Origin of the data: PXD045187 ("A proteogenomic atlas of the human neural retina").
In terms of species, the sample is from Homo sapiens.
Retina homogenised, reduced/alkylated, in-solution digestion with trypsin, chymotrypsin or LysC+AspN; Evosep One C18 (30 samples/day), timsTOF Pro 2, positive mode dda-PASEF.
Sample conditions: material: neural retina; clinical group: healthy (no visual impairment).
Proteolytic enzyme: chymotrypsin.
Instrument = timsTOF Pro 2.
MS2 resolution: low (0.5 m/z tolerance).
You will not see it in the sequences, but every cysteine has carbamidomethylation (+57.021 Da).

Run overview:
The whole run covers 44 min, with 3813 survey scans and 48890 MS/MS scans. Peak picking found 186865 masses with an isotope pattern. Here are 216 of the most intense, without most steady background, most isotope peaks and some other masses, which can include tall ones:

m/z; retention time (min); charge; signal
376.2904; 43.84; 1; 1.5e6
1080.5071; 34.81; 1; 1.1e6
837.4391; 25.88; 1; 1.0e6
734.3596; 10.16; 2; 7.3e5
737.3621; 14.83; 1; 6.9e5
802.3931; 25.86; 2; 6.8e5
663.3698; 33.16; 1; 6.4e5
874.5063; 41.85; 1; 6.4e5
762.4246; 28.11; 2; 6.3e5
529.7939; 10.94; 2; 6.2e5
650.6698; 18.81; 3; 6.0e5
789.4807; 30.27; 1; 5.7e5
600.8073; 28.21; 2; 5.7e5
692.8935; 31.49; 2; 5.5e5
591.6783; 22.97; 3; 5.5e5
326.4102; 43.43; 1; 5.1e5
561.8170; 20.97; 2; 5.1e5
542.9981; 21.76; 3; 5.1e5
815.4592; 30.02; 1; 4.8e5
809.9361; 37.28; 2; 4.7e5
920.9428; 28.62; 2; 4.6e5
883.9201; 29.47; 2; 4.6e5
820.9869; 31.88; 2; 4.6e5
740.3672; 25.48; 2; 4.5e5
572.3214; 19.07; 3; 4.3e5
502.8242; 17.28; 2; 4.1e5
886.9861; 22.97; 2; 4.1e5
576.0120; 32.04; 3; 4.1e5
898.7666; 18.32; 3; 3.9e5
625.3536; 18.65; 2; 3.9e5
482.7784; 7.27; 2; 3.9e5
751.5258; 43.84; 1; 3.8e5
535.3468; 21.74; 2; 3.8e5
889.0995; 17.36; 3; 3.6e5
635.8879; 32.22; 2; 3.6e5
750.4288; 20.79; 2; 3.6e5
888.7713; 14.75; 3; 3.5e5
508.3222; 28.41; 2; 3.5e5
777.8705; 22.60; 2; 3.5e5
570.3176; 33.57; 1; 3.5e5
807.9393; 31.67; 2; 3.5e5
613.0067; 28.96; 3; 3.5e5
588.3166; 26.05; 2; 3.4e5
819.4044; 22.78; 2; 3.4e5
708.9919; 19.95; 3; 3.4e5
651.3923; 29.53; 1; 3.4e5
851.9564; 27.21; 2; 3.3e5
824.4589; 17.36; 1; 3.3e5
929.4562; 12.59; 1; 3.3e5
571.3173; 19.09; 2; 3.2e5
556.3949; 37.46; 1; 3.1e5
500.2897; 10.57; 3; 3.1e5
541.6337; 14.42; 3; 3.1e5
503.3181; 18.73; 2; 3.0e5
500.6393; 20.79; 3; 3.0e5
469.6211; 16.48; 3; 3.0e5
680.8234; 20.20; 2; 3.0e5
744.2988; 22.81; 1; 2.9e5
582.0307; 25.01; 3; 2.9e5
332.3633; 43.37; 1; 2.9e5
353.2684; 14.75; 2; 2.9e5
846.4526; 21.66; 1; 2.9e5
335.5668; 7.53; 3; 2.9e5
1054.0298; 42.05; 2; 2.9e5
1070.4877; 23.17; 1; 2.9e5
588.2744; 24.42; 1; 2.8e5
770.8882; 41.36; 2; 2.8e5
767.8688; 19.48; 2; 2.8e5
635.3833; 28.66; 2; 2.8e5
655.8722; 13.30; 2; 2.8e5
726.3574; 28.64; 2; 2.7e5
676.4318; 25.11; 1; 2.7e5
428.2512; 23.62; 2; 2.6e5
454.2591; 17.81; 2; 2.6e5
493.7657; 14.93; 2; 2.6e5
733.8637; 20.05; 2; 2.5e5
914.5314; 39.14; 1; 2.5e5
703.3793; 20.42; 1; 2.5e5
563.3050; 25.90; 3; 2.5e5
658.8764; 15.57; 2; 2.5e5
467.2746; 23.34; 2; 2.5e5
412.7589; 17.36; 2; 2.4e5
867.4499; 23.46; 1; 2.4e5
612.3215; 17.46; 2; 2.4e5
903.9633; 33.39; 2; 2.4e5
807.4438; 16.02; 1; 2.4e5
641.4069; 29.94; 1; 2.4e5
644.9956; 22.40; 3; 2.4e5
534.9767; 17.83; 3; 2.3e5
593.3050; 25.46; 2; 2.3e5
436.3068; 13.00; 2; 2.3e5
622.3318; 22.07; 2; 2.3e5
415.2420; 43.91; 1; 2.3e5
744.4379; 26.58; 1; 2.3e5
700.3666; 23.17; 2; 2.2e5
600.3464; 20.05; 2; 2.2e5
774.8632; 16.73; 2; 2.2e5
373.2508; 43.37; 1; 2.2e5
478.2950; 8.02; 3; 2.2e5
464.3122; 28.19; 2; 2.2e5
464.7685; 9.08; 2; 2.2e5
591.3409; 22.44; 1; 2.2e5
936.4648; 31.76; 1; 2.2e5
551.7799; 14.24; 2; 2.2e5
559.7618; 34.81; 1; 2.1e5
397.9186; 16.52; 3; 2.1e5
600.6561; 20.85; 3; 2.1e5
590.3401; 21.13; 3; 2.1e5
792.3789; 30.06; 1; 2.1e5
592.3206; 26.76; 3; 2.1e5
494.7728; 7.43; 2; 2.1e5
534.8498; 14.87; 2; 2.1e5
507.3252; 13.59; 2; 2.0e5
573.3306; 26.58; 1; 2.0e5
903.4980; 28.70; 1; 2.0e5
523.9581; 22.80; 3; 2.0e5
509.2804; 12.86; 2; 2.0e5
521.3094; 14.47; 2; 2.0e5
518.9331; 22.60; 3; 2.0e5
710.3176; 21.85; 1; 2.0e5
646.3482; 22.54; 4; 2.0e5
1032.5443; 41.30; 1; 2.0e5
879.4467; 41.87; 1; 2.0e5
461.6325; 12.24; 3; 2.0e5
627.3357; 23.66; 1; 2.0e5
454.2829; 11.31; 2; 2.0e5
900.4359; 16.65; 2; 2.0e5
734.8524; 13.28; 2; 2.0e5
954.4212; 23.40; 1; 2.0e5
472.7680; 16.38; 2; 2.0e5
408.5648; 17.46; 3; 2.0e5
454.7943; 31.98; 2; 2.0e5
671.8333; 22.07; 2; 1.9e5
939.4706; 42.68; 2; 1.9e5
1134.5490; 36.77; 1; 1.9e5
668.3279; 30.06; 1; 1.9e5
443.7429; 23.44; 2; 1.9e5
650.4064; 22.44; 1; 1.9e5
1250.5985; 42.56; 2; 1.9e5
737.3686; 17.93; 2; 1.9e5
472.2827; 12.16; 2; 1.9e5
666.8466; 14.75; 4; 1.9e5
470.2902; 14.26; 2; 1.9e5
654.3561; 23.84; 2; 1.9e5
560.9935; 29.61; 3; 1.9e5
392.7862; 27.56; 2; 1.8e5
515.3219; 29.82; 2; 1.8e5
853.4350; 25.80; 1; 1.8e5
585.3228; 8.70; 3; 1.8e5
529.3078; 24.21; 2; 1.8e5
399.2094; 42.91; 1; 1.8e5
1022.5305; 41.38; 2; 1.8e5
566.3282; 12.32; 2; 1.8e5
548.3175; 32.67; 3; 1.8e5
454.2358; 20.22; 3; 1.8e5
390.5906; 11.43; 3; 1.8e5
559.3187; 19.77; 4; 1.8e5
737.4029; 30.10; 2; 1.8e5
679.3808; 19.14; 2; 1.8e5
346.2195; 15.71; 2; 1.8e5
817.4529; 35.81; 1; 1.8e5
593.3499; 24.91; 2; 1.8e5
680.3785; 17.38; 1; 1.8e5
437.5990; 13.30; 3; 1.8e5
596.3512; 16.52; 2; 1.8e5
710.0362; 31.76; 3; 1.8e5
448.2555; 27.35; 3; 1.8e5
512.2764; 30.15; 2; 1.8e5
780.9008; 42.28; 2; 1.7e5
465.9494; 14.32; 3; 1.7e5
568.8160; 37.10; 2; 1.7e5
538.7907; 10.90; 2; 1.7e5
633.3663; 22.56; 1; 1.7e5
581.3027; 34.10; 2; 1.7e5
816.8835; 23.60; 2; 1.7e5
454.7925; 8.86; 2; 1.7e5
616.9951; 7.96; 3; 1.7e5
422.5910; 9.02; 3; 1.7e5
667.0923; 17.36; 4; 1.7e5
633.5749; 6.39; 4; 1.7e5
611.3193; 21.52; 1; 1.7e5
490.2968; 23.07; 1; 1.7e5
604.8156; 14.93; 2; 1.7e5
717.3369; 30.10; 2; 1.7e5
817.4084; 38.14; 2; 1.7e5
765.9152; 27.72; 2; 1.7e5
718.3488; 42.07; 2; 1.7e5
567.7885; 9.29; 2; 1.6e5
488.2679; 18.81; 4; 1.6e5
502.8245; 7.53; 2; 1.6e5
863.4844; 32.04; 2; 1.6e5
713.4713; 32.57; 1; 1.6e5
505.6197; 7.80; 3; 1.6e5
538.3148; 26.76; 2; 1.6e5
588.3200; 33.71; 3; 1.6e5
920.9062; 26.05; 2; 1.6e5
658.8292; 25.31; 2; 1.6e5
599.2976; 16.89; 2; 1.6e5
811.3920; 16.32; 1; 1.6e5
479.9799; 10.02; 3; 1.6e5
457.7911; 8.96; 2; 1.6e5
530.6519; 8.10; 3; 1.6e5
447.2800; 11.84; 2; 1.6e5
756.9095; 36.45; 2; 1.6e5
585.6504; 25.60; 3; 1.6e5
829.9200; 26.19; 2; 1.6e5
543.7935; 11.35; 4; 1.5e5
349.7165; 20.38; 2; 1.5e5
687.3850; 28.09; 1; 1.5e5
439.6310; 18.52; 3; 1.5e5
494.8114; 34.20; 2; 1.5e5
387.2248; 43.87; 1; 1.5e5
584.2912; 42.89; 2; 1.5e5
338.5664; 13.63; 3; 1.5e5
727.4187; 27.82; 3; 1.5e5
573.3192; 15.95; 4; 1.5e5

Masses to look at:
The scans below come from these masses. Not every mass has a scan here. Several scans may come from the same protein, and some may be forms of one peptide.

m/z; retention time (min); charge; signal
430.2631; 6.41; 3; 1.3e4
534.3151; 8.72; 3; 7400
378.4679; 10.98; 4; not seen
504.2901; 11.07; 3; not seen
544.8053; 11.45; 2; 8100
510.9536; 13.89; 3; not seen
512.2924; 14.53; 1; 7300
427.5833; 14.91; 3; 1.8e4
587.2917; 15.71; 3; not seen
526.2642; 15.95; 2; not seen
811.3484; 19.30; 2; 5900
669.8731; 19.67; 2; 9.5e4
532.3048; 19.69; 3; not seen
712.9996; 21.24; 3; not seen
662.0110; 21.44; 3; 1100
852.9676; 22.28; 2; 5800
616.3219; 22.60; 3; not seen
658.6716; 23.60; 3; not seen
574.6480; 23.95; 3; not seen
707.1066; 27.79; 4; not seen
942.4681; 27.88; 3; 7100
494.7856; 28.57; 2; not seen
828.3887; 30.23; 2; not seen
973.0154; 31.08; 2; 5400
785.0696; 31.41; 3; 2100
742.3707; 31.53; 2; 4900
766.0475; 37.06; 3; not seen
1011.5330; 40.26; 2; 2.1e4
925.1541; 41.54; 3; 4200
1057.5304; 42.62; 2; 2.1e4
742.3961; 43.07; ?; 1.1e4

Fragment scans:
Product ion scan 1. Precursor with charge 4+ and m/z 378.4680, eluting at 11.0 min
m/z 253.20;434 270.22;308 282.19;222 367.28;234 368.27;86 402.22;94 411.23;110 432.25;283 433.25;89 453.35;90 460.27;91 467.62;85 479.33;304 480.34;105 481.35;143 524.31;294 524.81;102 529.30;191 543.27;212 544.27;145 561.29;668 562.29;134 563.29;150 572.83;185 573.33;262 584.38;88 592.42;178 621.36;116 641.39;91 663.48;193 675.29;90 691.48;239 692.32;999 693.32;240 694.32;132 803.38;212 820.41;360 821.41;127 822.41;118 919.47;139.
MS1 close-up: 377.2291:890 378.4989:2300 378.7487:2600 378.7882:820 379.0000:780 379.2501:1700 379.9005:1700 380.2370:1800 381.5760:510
Annotated peaks:
432.25,y3
561.29,y4
692.32,y5
820.41,y6
919.47,y7
460.27,y7^2
524.31,y8^2
572.83,y9^2
621.36,y10^2
270.22,b2
367.28,b3
592.42,b5
691.48,b6
543.27,y4-H2O
675.29,y5-NH3
803.38,y6-NH3
253.20,b2-NH3
433.25,y3 isotope
562.29,y4 isotope
693.32,y5 isotope
821.41,y6 isotope
Suggested sequence: LRPPKVKMEQRE
Confidence in the match: 0.99
Protein: DnaJ homolog subfamily C member 8 (DNAJC8, O75937)

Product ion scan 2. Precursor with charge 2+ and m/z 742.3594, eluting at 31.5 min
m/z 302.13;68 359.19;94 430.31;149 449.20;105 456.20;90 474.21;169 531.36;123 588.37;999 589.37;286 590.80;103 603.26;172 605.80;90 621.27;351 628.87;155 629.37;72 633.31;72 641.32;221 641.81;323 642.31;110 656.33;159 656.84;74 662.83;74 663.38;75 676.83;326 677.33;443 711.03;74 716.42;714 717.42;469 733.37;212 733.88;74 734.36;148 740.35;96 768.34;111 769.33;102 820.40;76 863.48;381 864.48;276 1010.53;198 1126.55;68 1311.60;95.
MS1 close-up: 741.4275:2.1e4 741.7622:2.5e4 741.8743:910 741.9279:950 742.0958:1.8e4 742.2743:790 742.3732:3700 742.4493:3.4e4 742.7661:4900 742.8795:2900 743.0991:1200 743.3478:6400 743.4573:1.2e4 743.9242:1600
Annotated peaks:
430.31,y4
531.36,y5
588.37,y6
716.42,y7
863.48,y8
1010.53,y9
1311.60,y12
656.33,y12^2
359.19,b4
474.21,b5
621.27,b6
768.34,b7
605.80,b11^2
641.32,b12^2
676.83,b13^2
456.20,b5-H2O
603.26,b6-H2O
740.35,a7
733.37,p-H2O^2
589.37,y6 isotope
Suggested sequence: TAADDFFQGTRAAL
Confidence in the match: 0.99
Protein: Dihydropyrimidinase-related protein 1 (CRMP1, Q14194)

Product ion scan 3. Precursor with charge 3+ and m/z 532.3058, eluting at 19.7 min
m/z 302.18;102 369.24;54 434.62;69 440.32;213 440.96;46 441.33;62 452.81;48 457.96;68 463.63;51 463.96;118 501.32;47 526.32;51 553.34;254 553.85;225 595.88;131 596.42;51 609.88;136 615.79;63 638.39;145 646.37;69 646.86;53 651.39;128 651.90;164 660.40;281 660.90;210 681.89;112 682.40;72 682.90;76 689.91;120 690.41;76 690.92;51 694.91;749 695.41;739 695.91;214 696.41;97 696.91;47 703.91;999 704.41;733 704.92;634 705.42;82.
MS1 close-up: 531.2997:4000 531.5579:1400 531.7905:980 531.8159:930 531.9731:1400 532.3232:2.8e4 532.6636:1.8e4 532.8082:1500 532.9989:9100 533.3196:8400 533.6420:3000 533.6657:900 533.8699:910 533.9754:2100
Annotated peaks:
369.24,b3
440.32,b4
553.34,b11^2
609.88,b12^2
660.40,b13^2
703.91,b14^2
651.39,b13-H2O^2
694.91,b14-H2O^2
Suggested sequence: RIVAPPGGRSNITSLG
Confidence in the match: 0.90
Protein: Dihydropyrimidinase-related protein 1 (CRMP1, Q14194)

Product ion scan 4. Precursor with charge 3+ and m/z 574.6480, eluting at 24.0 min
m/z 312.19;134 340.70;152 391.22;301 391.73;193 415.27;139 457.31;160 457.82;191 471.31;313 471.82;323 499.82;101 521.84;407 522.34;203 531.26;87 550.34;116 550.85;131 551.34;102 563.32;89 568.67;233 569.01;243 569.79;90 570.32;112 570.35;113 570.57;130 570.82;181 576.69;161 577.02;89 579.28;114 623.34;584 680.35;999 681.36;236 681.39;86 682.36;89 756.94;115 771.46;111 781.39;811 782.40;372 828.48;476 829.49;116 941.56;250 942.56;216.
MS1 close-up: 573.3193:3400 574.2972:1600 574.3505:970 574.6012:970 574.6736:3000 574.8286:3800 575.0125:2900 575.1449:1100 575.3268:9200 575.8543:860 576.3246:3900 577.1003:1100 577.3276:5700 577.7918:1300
Annotated peaks:
623.34,y6
680.35,y7
340.70,y7^2
781.39,y8
391.22,y8^2
771.46,b6
828.48,b7
941.56,b8
471.31,b8^2
521.84,b9^2
550.34,b10^2
569.01,p-H2O^3
681.36,y7 isotope
782.40,y8 isotope
829.49,b7 isotope
Suggested sequence: KRILEMGITGPEGHAL
Confidence in the match: 0.90
Protein: Dihydropyrimidinase-related protein 1 (CRMP1, Q14194)

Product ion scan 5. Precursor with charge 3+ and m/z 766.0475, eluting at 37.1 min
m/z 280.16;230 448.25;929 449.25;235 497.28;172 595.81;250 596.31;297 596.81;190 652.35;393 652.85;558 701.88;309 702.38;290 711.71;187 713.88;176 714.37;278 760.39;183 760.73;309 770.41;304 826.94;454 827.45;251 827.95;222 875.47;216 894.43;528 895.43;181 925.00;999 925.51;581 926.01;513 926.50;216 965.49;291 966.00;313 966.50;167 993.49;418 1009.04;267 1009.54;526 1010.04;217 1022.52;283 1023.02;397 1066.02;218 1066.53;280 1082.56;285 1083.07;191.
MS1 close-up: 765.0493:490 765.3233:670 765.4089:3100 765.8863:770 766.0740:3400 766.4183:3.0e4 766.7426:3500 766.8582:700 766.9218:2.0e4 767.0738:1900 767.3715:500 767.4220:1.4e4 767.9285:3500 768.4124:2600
Annotated peaks:
894.43,y8
993.49,y9
497.28,y9^2
1009.54,y18^2
595.81,b10^2
652.35,b11^2
701.88,b12^2
966.00,b17^2
1023.02,b18^2
1066.53,b19^2
760.39,p-H2O^3
895.43,y8 isotope
Suggested sequence: YDGVREELEVLVQDKGVNSF
Confidence in the match: 0.90
Protein: Dihydropyrimidinase-related protein 1 (CRMP1, Q14194)

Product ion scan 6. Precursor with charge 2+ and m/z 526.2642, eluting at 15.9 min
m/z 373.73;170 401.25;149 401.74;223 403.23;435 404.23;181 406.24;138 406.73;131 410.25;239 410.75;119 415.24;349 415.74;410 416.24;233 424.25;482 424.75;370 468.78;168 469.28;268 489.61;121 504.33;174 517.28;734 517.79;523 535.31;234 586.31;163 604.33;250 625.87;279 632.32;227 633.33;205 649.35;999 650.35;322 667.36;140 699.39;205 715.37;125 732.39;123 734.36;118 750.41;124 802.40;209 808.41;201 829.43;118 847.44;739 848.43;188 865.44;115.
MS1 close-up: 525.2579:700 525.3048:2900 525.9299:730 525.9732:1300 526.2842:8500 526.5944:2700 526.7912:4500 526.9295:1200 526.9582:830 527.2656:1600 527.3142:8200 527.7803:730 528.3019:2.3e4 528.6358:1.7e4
Annotated peaks:
403.23,y3
808.41,y6
468.78,y7^2
535.31,b4
649.35,b5
847.44,b7
424.25,b7^2
632.32,b5-NH3
829.43,b7-H2O
650.35,b5 isotope
848.43,b7 isotope
Suggested sequence: DKKYNPTW
Confidence in the match: 0.99
Protein: Dynein light chain 2, cytoplasmic (DYNLL2, Q96FJ2) (or a close relative)

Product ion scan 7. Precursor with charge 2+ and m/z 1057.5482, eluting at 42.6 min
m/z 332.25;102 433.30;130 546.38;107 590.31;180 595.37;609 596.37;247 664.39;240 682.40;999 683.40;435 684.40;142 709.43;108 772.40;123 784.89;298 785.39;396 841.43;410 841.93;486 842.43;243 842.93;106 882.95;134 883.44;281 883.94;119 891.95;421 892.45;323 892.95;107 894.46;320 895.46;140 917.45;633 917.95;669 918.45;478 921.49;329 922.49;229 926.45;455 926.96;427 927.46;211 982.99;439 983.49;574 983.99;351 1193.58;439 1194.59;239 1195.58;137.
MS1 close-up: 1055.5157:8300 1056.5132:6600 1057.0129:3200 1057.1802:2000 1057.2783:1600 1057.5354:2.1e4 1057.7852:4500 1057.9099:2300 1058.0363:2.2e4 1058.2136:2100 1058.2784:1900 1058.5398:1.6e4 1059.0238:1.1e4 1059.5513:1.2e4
Annotated peaks:
332.25,y3
433.30,y4
546.38,y5
709.43,y6
921.49,y8
595.37,b6
682.40,b7
894.46,b9
1193.58,b12
664.39,b7-H2O
596.37,b6 isotope
683.40,b7 isotope
895.46,b9 isotope
922.49,y8 isotope
1194.59,b12 isotope
Suggested sequence: VTSPPLSPDPTTPDYLTSLL
Confidence in the match: 0.90
Protein: Dihydropyrimidinase-related protein 1 (CRMP1, Q14194)

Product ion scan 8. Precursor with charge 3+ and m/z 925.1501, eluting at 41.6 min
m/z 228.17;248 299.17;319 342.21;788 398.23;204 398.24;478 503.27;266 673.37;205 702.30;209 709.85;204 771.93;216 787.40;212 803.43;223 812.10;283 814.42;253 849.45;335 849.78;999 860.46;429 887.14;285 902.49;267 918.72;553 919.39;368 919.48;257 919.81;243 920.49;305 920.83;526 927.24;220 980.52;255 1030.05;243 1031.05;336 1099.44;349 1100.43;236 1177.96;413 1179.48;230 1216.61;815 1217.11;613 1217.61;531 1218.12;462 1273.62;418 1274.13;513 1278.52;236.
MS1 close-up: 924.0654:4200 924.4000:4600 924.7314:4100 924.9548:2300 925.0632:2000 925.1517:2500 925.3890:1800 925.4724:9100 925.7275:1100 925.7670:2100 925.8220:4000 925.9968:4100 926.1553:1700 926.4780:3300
Annotated peaks:
980.52,y16^2
1030.05,y17^2
1216.61,y20^2
1274.13,y21^2
849.78,y21^3
887.14,y22^3
228.17,b2
342.21,b3
814.42,b7
673.37,y5-H2O
803.43,y13^2 or y6-NH3
919.39,p-H2O^3
Suggested sequence: NLNPFEVLQIDPEVTDEEIKKRF
Confidence in the match: 0.90
Protein: DnaJ homolog subfamily C member 8 (DNAJC8, O75937)

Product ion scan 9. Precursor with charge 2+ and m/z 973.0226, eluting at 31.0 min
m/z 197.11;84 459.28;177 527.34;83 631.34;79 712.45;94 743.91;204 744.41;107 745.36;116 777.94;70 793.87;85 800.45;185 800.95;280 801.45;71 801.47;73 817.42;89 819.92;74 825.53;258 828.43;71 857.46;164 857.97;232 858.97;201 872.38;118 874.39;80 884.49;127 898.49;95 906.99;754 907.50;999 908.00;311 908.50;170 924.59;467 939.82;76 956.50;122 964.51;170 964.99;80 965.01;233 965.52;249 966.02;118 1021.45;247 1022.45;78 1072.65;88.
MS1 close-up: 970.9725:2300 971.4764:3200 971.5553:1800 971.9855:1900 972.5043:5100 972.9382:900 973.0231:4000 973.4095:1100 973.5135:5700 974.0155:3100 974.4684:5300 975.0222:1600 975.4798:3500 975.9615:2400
Annotated peaks:
459.28,y4
745.36,y7
874.39,y8
1021.45,y9
817.42,y15^2
527.34,b5
712.45,b7
825.53,b8
924.59,b9
743.91,b14^2
800.45,b15^2
906.99,b17^2
857.46,b16^2 or y8-NH3
964.99,p-NH3^2
1022.45,y9 isotope
Suggested sequence: VVISQGKIVFEDGNINVN
Confidence in the match: 0.99
Protein: Dihydropyrimidinase-related protein 1 (CRMP1, Q14194)

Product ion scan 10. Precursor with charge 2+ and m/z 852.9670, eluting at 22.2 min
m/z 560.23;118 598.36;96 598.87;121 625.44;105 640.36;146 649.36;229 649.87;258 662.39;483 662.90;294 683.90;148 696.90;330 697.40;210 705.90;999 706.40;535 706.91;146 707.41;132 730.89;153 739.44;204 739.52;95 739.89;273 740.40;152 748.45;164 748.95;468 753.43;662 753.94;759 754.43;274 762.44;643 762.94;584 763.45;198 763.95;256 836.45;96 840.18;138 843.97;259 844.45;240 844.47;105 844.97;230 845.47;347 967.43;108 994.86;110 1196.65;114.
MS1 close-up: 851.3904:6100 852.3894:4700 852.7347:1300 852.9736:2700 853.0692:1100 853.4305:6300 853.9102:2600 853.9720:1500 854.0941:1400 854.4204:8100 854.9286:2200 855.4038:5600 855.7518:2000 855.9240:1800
Annotated peaks:
967.43,y8
739.89,y13^2
625.44,b6
662.39,b12^2
705.90,b13^2
762.44,b14^2
843.97,p-H2O^2
Suggested sequence: LIKGGRIINDDQSLY
Confidence in the match: 0.99
Protein: Dihydropyrimidinase-related protein 1 (CRMP1, Q14194)

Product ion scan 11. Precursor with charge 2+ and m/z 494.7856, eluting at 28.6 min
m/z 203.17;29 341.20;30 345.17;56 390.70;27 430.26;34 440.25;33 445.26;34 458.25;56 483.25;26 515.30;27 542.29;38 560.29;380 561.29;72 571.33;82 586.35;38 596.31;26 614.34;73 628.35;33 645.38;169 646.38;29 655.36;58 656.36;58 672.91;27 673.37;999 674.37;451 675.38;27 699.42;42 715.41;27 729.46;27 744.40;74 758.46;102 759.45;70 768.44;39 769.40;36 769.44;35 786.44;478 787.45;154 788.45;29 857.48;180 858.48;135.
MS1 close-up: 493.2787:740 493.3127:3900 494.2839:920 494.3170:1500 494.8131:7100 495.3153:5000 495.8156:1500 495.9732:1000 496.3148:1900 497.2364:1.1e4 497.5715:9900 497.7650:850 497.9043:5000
Annotated peaks:
203.17,y2
445.26,b5
560.29,b6
673.37,b7
786.44,b8
857.48,b9
542.29,b6-H2O
655.36,b7-H2O
768.44,b8-H2O
645.38,a7
758.46,a8
561.29,b6 isotope
674.37,b7 isotope
787.45,b8 isotope
Suggested sequence: SKSAADIIAL
Confidence in the match: 0.99
Protein: Dihydropyrimidinase-related protein 1 (CRMP1, Q14194)

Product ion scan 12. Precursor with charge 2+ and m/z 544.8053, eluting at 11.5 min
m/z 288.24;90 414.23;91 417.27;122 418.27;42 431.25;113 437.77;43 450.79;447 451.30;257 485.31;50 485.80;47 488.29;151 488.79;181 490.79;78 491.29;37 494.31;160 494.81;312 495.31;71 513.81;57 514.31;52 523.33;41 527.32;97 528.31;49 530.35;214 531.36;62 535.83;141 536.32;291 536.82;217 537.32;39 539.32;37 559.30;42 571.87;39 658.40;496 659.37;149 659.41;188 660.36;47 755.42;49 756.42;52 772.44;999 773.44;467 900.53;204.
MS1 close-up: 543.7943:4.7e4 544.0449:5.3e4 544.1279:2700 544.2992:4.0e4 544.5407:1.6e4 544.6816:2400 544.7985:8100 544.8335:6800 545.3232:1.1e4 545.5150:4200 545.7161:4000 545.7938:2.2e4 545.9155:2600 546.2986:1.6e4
Annotated peaks:
288.24,y2
417.27,y3
530.35,y4
658.40,y5
772.44,y6
900.53,y7
450.79,y7^2
494.31,y8^2
431.25,b4
559.30,b5
755.42,y6-NH3
485.31,y8-H2O^2
414.23,b4-NH3
535.83,p-H2O^2
418.27,y3 isotope
659.37,y5 isotope
773.44,y6 isotope
Suggested sequence: TSKNQIERL
Confidence in the match: 0.99
Protein: DnaJ homolog subfamily C member 8 (DNAJC8, O75937)

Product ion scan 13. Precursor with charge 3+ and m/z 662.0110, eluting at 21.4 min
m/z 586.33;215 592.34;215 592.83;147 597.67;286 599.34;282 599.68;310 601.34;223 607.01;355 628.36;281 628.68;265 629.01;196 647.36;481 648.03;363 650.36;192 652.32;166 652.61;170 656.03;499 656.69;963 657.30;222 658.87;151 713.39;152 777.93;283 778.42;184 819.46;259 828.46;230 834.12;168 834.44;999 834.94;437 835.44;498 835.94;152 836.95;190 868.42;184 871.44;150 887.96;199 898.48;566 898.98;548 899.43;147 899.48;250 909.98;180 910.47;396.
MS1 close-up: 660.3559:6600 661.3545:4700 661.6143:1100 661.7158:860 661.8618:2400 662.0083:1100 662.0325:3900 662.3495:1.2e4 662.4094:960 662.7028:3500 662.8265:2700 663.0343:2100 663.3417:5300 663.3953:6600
Annotated peaks:
657.30,y6
592.34,y10^2
834.44,y14^2
898.48,y15^2
599.68,y15^3
586.33,b10^2
828.46,b15^2
910.47,b16^2
713.39,y12^2 or b12^2
Suggested sequence: TSKNQIERLTRPGSSYF
Confidence in the match: 0.99
Protein: DnaJ homolog subfamily C member 8 (DNAJC8, O75937)

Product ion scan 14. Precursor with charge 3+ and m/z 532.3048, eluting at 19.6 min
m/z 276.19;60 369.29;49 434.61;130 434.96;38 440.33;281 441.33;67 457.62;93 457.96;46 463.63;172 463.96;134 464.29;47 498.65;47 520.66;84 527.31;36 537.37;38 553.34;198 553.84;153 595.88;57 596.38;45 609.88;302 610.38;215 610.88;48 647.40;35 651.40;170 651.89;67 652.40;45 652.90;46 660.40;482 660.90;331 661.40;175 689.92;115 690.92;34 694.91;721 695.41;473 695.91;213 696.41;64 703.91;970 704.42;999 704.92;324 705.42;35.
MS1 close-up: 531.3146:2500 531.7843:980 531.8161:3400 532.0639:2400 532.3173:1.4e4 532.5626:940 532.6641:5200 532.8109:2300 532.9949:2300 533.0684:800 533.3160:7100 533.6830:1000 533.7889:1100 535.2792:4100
Same precursor as scan 3 and at about the same time. Recurring here: that scan's b3, b4, b11^2, b12^2, b13^2 and b14^2.
Annotated peaks:
276.19,y3
369.29,b3
440.33,b4
537.37,b5
553.34,b11^2
609.88,b12^2
660.40,b13^2
703.91,b14^2
651.40,b13-H2O^2
694.91,b14-H2O^2
441.33,b4 isotope
Suggested sequence: RIVAPPGGRSNITSLG
Confidence in the match: 0.99
Protein: Dihydropyrimidinase-related protein 1 (CRMP1, Q14194)

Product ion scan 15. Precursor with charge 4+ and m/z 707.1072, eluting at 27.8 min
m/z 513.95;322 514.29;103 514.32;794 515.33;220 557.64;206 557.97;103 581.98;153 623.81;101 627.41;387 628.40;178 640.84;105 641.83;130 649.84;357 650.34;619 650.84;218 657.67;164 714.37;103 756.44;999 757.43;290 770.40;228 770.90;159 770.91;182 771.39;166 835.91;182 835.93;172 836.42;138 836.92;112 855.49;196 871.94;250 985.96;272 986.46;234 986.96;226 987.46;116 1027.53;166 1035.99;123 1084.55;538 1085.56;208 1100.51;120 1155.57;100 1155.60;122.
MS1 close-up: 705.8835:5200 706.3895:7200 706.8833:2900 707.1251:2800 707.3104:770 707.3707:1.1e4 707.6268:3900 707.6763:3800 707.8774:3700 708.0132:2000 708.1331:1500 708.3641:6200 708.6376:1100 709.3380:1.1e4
Annotated peaks:
514.32,y4
627.41,y5
756.44,y6
855.49,y7
1027.53,y9
1084.55,y10
1155.60,y11
649.84,b11^2
770.40,b13^2
513.95,b13^3
835.91,b14^2
985.96,b18^2
515.33,y4 isotope
628.40,y5 isotope
757.43,y6 isotope
1085.56,y10 isotope
Suggested sequence: RLPKNETDESQIQMAGGDVELPREL
Confidence in the match: 0.90
Protein: Complexin-3 (CPLX3, Q8WVH0)

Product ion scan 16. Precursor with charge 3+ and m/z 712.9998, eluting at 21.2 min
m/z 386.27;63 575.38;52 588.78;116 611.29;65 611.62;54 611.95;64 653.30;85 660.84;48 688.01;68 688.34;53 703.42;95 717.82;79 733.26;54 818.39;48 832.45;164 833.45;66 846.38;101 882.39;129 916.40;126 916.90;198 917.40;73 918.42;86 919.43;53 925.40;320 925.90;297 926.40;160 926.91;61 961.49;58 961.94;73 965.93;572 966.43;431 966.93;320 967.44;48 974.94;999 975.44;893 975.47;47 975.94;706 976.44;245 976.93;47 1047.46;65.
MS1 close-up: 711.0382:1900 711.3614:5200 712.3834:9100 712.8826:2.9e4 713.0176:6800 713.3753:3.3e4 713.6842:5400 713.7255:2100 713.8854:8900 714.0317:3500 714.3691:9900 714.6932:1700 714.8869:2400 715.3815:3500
Annotated peaks:
703.42,y7
832.45,y8
961.49,y9
660.84,y12^2
918.42,b8
1047.46,b9
588.78,b10^2
653.30,b11^2
717.82,b12^2
846.38,b14^2
925.40,b16^2
974.94,b17^2
916.40,b16-H2O^2
965.93,b17-H2O^2
833.45,y8 isotope
919.43,b8 isotope
Suggested sequence: AKMIEEDTEEEEEKASVLG
Confidence in the match: 0.99
Protein: Complexin-3 (CPLX3, Q8WVH0)

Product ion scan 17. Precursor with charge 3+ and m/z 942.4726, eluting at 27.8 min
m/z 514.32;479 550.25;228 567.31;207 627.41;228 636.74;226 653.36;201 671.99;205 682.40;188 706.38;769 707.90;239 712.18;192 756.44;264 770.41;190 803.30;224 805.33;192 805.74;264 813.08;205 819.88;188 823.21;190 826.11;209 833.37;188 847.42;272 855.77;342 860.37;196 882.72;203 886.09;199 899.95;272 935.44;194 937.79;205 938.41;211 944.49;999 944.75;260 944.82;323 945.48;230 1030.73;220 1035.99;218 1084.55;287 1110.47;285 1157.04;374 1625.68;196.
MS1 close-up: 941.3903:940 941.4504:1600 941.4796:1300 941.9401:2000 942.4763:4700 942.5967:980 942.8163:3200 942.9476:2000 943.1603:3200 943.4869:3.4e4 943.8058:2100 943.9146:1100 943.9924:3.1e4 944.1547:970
The same neutral mass as scan 15, at another charge and at about the same time. The peaks in common include that scan's b13^2, y4, y5, y6 and y10.
Annotated peaks:
514.32,y4
627.41,y5
756.44,y6
1084.55,y10
707.90,y13^2
706.38,b12^2
770.41,b13^2
899.95,b16^2
1157.04,b21^2
855.77,b23^3
Suggested sequence: RLPKNETDESQIQMAGGDVELPREL
Confidence in the match: 0.90
Protein: Complexin-3 (CPLX3, Q8WVH0)

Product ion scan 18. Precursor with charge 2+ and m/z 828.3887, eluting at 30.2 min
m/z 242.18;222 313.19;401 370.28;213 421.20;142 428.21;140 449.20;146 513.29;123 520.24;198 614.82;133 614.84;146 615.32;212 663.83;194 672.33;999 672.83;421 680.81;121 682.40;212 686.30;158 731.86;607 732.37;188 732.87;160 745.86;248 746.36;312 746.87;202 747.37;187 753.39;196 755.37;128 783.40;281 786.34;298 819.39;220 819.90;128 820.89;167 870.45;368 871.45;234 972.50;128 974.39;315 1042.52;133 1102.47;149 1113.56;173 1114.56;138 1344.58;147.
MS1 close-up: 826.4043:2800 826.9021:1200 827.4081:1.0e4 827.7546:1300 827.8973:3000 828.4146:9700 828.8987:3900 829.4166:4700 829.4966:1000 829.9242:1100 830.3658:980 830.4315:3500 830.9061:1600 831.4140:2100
Annotated peaks:
313.19,y2
428.21,y3
786.34,y7
974.39,y9
1102.47,y10
242.18,b2
370.28,b3
682.40,b6
870.45,b8
1042.52,b10
1113.56,b11
614.84,b12^2
672.33,b13^2
745.86,b14^2
449.20,b4-H2O
819.39,p-H2O^2
871.45,b8 isotope
1114.56,b11 isotope
Suggested sequence: LQKPSQGMTAADDFF
Confidence in the match: 0.99
Protein: Dihydropyrimidinase-related protein 1 (CRMP1, Q14194)

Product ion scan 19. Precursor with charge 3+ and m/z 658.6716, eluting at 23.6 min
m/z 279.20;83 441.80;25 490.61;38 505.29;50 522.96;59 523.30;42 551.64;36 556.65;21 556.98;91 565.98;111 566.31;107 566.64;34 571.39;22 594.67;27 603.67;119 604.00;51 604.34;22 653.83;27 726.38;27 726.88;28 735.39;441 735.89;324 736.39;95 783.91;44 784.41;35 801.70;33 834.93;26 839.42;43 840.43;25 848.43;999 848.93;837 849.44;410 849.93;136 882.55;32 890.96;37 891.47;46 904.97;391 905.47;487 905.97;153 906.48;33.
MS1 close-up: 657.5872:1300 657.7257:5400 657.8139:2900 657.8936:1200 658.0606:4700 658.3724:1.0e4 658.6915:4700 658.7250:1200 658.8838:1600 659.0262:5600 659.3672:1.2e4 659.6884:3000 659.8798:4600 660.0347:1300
Annotated peaks:
279.20,y2
505.29,y4
735.39,y6
571.39,b5
882.55,b8
441.80,b8^2
783.91,b14^2
848.43,b15^2
565.98,b15^3
904.97,b16^2
Suggested sequence: KKEGKPTIVEEDDPELF
Confidence in the match: 0.90
Protein: DnaJ homolog subfamily C member 8 (DNAJC8, O75937)

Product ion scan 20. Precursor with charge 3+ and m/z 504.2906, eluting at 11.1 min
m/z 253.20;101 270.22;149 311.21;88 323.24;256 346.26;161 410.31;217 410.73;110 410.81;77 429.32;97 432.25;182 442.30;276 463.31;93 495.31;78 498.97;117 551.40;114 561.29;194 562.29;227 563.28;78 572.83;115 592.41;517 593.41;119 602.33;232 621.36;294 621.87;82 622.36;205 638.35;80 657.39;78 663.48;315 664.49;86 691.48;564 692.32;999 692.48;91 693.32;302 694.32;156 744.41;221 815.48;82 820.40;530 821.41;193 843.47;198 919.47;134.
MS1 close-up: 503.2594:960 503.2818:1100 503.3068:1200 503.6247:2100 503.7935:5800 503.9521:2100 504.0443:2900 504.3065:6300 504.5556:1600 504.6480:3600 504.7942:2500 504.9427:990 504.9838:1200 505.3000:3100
The same neutral mass as scan 1, in a different charge state and at about the same time. Recurring here: scan 1's b6, y3, y4, y5, y6, y7, y9^2 and y10^2.
Annotated peaks:
432.25,y3
561.29,y4
692.32,y5
820.40,y6
919.47,y7
572.83,y9^2
621.36,y10^2
270.22,b2
592.41,b5
691.48,b6
346.26,b6^2
410.31,b7^2
253.20,b2-NH3
593.41,b5 isotope
821.41,y6 isotope
Suggested sequence: LRPPKVKMEQRE
Confidence in the match: 0.90
Protein: DnaJ homolog subfamily C member 8 (DNAJC8, O75937)

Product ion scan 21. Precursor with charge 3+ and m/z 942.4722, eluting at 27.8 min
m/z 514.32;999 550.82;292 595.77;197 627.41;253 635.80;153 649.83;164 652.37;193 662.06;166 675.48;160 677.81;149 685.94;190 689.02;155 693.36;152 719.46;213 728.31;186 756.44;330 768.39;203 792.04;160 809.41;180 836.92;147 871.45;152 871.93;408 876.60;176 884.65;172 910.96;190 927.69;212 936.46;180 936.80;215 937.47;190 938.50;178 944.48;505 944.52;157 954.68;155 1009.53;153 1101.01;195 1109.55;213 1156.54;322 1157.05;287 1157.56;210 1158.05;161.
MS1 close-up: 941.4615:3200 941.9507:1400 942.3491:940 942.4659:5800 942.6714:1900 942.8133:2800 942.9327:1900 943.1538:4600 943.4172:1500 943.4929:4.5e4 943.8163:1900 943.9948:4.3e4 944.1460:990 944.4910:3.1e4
The same precursor as scan 17 and at about the same time. Shared peaks include that scan's y4, y5 and y6.
Annotated peaks:
514.32,y4
627.41,y5
756.44,y6
954.68,b8
649.83,b11^2
871.45,b15^2
1156.54,b21^2
1009.53,y9-H2O
937.47,b8-NH3
Suggested sequence: RLPKNETDESQIQMAGGDVELPREL
Confidence in the match: 0.90
Protein: Complexin-3 (CPLX3, Q8WVH0)

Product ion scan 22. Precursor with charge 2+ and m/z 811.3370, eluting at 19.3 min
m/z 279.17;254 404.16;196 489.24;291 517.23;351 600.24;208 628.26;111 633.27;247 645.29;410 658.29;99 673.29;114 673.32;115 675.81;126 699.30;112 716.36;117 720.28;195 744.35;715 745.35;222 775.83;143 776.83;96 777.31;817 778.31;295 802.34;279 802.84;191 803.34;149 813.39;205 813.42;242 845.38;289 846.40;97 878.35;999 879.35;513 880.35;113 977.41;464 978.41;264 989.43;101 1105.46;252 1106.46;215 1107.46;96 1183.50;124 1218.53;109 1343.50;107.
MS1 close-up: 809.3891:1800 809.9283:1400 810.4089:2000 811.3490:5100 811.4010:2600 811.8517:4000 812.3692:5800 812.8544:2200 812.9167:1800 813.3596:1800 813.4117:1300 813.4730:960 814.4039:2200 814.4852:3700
Annotated peaks:
279.17,y2
633.27,y5
720.28,y6
777.31,y7
878.35,y8
977.41,y9
1105.46,y10
1218.53,y11
775.83,y14^2
404.16,b4
517.23,b5
645.29,b6
744.35,b7
845.38,b8
989.43,b10
1183.50,b12
1343.50,b13
658.29,y12-H2O^2
628.26,b6-NH3
716.36,a7
489.24,a5 or y9^2
802.34,p-H2O^2
745.35,b7 isotope
778.31,y7 isotope
846.40,b8 isotope
879.35,y8 isotope
978.41,y9 isotope
1106.46,y10 isotope
Suggested sequence: ACGDLQVTGSGHCPY
Confidence in the match: 0.99
Protein: Dihydropyrimidinase-related protein 1 (CRMP1, Q14194)

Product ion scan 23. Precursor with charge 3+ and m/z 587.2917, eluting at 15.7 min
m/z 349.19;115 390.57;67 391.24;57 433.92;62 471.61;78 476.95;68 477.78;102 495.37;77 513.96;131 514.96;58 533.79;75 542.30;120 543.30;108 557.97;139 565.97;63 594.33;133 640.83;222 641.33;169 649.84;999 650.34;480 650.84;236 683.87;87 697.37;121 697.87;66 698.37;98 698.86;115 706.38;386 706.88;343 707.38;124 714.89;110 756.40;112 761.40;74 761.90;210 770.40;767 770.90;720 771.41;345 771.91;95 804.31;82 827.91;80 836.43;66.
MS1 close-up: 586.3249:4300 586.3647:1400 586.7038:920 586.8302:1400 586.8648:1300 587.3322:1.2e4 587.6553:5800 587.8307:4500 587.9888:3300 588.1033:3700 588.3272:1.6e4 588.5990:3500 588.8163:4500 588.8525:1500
Annotated peaks:
349.19,y3
495.37,b4
477.78,b8^2
542.30,b9^2
649.84,b11^2
706.38,b12^2
770.40,b13^2
640.83,b11-H2O^2
761.40,b13-H2O^2
697.37,y12^2 or b12-H2O^2
Suggested sequence: RLPKNETDESQIQMA
Confidence in the match: 0.99
Protein: Complexin-3 (CPLX3, Q8WVH0)

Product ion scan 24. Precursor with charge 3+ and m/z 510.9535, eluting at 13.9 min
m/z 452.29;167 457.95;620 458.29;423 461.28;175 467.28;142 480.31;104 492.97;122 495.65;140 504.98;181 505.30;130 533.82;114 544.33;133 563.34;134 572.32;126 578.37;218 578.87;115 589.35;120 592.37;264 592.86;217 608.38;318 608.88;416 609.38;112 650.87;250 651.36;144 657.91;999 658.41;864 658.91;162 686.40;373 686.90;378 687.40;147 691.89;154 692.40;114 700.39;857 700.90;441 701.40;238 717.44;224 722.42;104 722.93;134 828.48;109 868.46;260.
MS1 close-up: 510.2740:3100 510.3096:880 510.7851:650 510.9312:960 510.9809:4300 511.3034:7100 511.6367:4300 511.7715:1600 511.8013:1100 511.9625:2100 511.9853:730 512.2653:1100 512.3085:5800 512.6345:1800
Annotated peaks:
589.35,y5
717.44,y6
480.31,y8^2
608.38,y10^2
657.91,y11^2
722.42,y12^2
572.32,b5
650.87,b11^2
700.39,b12^2
544.33,y9^2 or a5
Suggested sequence: SEVKQIEKRDSVL
Confidence in the match: 0.99
Protein: DnaJ homolog subfamily C member 8 (DNAJC8, O75937)

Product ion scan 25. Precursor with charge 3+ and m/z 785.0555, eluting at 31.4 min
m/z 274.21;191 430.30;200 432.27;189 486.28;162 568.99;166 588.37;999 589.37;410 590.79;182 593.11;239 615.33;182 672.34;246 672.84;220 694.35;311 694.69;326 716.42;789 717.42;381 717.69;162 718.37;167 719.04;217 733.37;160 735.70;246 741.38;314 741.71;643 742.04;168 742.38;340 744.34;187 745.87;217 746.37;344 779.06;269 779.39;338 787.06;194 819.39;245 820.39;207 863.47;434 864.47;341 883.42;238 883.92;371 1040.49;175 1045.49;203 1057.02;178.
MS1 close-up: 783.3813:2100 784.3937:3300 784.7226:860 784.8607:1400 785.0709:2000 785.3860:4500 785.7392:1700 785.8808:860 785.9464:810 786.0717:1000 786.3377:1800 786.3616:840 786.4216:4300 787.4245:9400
Compared with scan 2, this peptide measures about 869.44 Da heavier. The peaks in common include scan 2's y4, y6, y7 and y8. Moved by the same mass, divided by the ion's charge: scan 2's b11^2 to 1040.49 (b19^2 here).
Annotated peaks:
274.21,y3
430.30,y4
588.37,y6
716.42,y7
863.47,y8
432.27,y8^2
742.38,y14^2
486.28,b9^2
672.34,b13^2
745.87,b14^2
819.39,b15^2
883.42,b16^2
1040.49,b19^2
694.35,b19^3
733.37,y14-H2O^2
779.39,p-H2O^3
589.37,y6 isotope
717.42,y7 isotope
Suggested sequence: LQKPSQGMTAADDFFQGTRAAL
Confidence in the match: 0.90
Protein: Dihydropyrimidinase-related protein 1 (CRMP1, Q14194)

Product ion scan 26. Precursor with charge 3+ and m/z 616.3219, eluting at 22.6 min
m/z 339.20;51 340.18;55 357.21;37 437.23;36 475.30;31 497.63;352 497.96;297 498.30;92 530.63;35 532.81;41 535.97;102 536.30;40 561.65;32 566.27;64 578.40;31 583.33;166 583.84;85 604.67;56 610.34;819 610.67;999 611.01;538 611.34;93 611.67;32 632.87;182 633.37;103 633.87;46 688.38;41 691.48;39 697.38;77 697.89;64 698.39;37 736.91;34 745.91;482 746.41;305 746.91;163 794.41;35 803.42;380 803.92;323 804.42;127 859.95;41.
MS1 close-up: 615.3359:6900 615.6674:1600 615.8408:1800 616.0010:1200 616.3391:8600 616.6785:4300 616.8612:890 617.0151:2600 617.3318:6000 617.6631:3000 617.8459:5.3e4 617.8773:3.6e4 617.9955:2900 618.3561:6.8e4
Annotated peaks:
578.40,y4
691.48,y5
475.30,y7^2
532.81,y8^2
632.87,y10^2
697.38,y11^2
745.91,y12^2
497.63,y12^3
803.42,y13^2
535.97,y13^3
859.95,y14^2
357.21,b3
339.20,b3-H2O
340.18,b3-NH3
437.23,b4-NH3
566.27,b5-NH3
583.33,b5 or y9^2
610.67,p-H2O^3
Suggested sequence: QIDPEVTDEEIKKRF
Confidence in the match: 0.99
Protein: DnaJ homolog subfamily C member 8 (DNAJC8, O75937)

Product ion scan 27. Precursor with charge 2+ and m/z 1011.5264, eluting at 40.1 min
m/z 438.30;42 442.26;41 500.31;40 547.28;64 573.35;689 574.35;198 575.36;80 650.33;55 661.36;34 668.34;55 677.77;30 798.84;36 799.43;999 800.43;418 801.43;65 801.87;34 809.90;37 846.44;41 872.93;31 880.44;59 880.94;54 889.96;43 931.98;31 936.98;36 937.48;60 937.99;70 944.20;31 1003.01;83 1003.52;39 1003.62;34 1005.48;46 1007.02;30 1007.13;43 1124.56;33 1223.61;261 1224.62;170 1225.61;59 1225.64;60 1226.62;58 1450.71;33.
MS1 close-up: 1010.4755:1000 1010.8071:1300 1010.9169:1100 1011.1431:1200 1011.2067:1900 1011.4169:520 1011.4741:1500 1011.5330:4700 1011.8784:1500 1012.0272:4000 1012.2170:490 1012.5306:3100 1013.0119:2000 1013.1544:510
Annotated peaks:
573.35,y6
799.43,y8
547.28,b6
1124.56,b11
1223.61,b12
574.35,y6 isotope
800.43,y8 isotope
1224.62,b12 isotope
Suggested sequence: VGGTTMIIDHVVPEPGSSLL
Confidence in the match: 0.60
Protein: Dihydropyrimidinase-related protein 1 (CRMP1, Q14194), if the peptide is right

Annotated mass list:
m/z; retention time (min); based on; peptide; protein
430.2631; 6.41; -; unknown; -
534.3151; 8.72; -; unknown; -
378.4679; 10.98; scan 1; LRPPKVKMEQRE; DNAJC8
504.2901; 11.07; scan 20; LRPPKVKMEQRE; DNAJC8
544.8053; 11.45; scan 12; TSKNQIERL; DNAJC8
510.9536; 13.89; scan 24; SEVKQIEKRDSVL; DNAJC8
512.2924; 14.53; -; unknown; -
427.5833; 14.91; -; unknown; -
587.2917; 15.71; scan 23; RLPKNETDESQIQMA; CPLX3
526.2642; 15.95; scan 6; DKKYNPTW; DYNLL2 (or a close relative)
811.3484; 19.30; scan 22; ACGDLQVTGSGHCPY; CRMP1
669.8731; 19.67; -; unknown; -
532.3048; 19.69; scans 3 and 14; RIVAPPGGRSNITSLG; CRMP1
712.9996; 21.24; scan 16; AKMIEEDTEEEEEKASVLG; CPLX3
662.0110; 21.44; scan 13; TSKNQIERLTRPGSSYF; DNAJC8
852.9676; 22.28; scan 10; LIKGGRIINDDQSLY; CRMP1
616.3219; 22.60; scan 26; QIDPEVTDEEIKKRF; DNAJC8
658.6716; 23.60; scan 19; KKEGKPTIVEEDDPELF; DNAJC8
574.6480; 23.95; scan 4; KRILEMGITGPEGHAL; CRMP1
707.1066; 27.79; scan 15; RLPKNETDESQIQMAGGDVELPREL; CPLX3
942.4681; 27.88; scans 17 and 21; RLPKNETDESQIQMAGGDVELPREL; CPLX3
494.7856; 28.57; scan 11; SKSAADIIAL; CRMP1
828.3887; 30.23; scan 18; LQKPSQGMTAADDFF; CRMP1
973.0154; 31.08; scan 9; VVISQGKIVFEDGNINVN; CRMP1
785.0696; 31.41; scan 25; LQKPSQGMTAADDFFQGTRAAL; CRMP1
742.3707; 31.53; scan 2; TAADDFFQGTRAAL; CRMP1
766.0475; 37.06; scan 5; YDGVREELEVLVQDKGVNSF; CRMP1
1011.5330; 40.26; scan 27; VGGTTMIIDHVVPEPGSSLL (uncertain); CRMP1, if the peptide is right
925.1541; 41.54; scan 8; NLNPFEVLQIDPEVTDEEIKKRF; DNAJC8
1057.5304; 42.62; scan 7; VTSPPLSPDPTTPDYLTSLL; CRMP1
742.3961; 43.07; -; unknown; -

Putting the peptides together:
- Scans 1, 8, 12, 13, 19, 20, 24 and 26: 7 peptides of DnaJ homolog subfamily C member 8 (DNAJC8, O75937). These scans cover residues 25-77, 142-158 and 242-253 of its 253 residues.
- Scans 2, 3, 4, 5, 7, 9, 10, 11, 14, 18, 22 and 25: 11 peptides of Dihydropyrimidinase-related protein 1 (CRMP1, Q14194). These scans cover residues 18-32, 76-97, 145-164, 210-225, 257-266, 302-336, 445-462 and 557-572 of its 572 residues. Scan 27 may belong here too.
- Scans 15, 16, 17, 21 and 23: 3 peptides of Complexin-3 (CPLX3, Q8WVH0). These scans cover residues 81-124 of its 158 residues.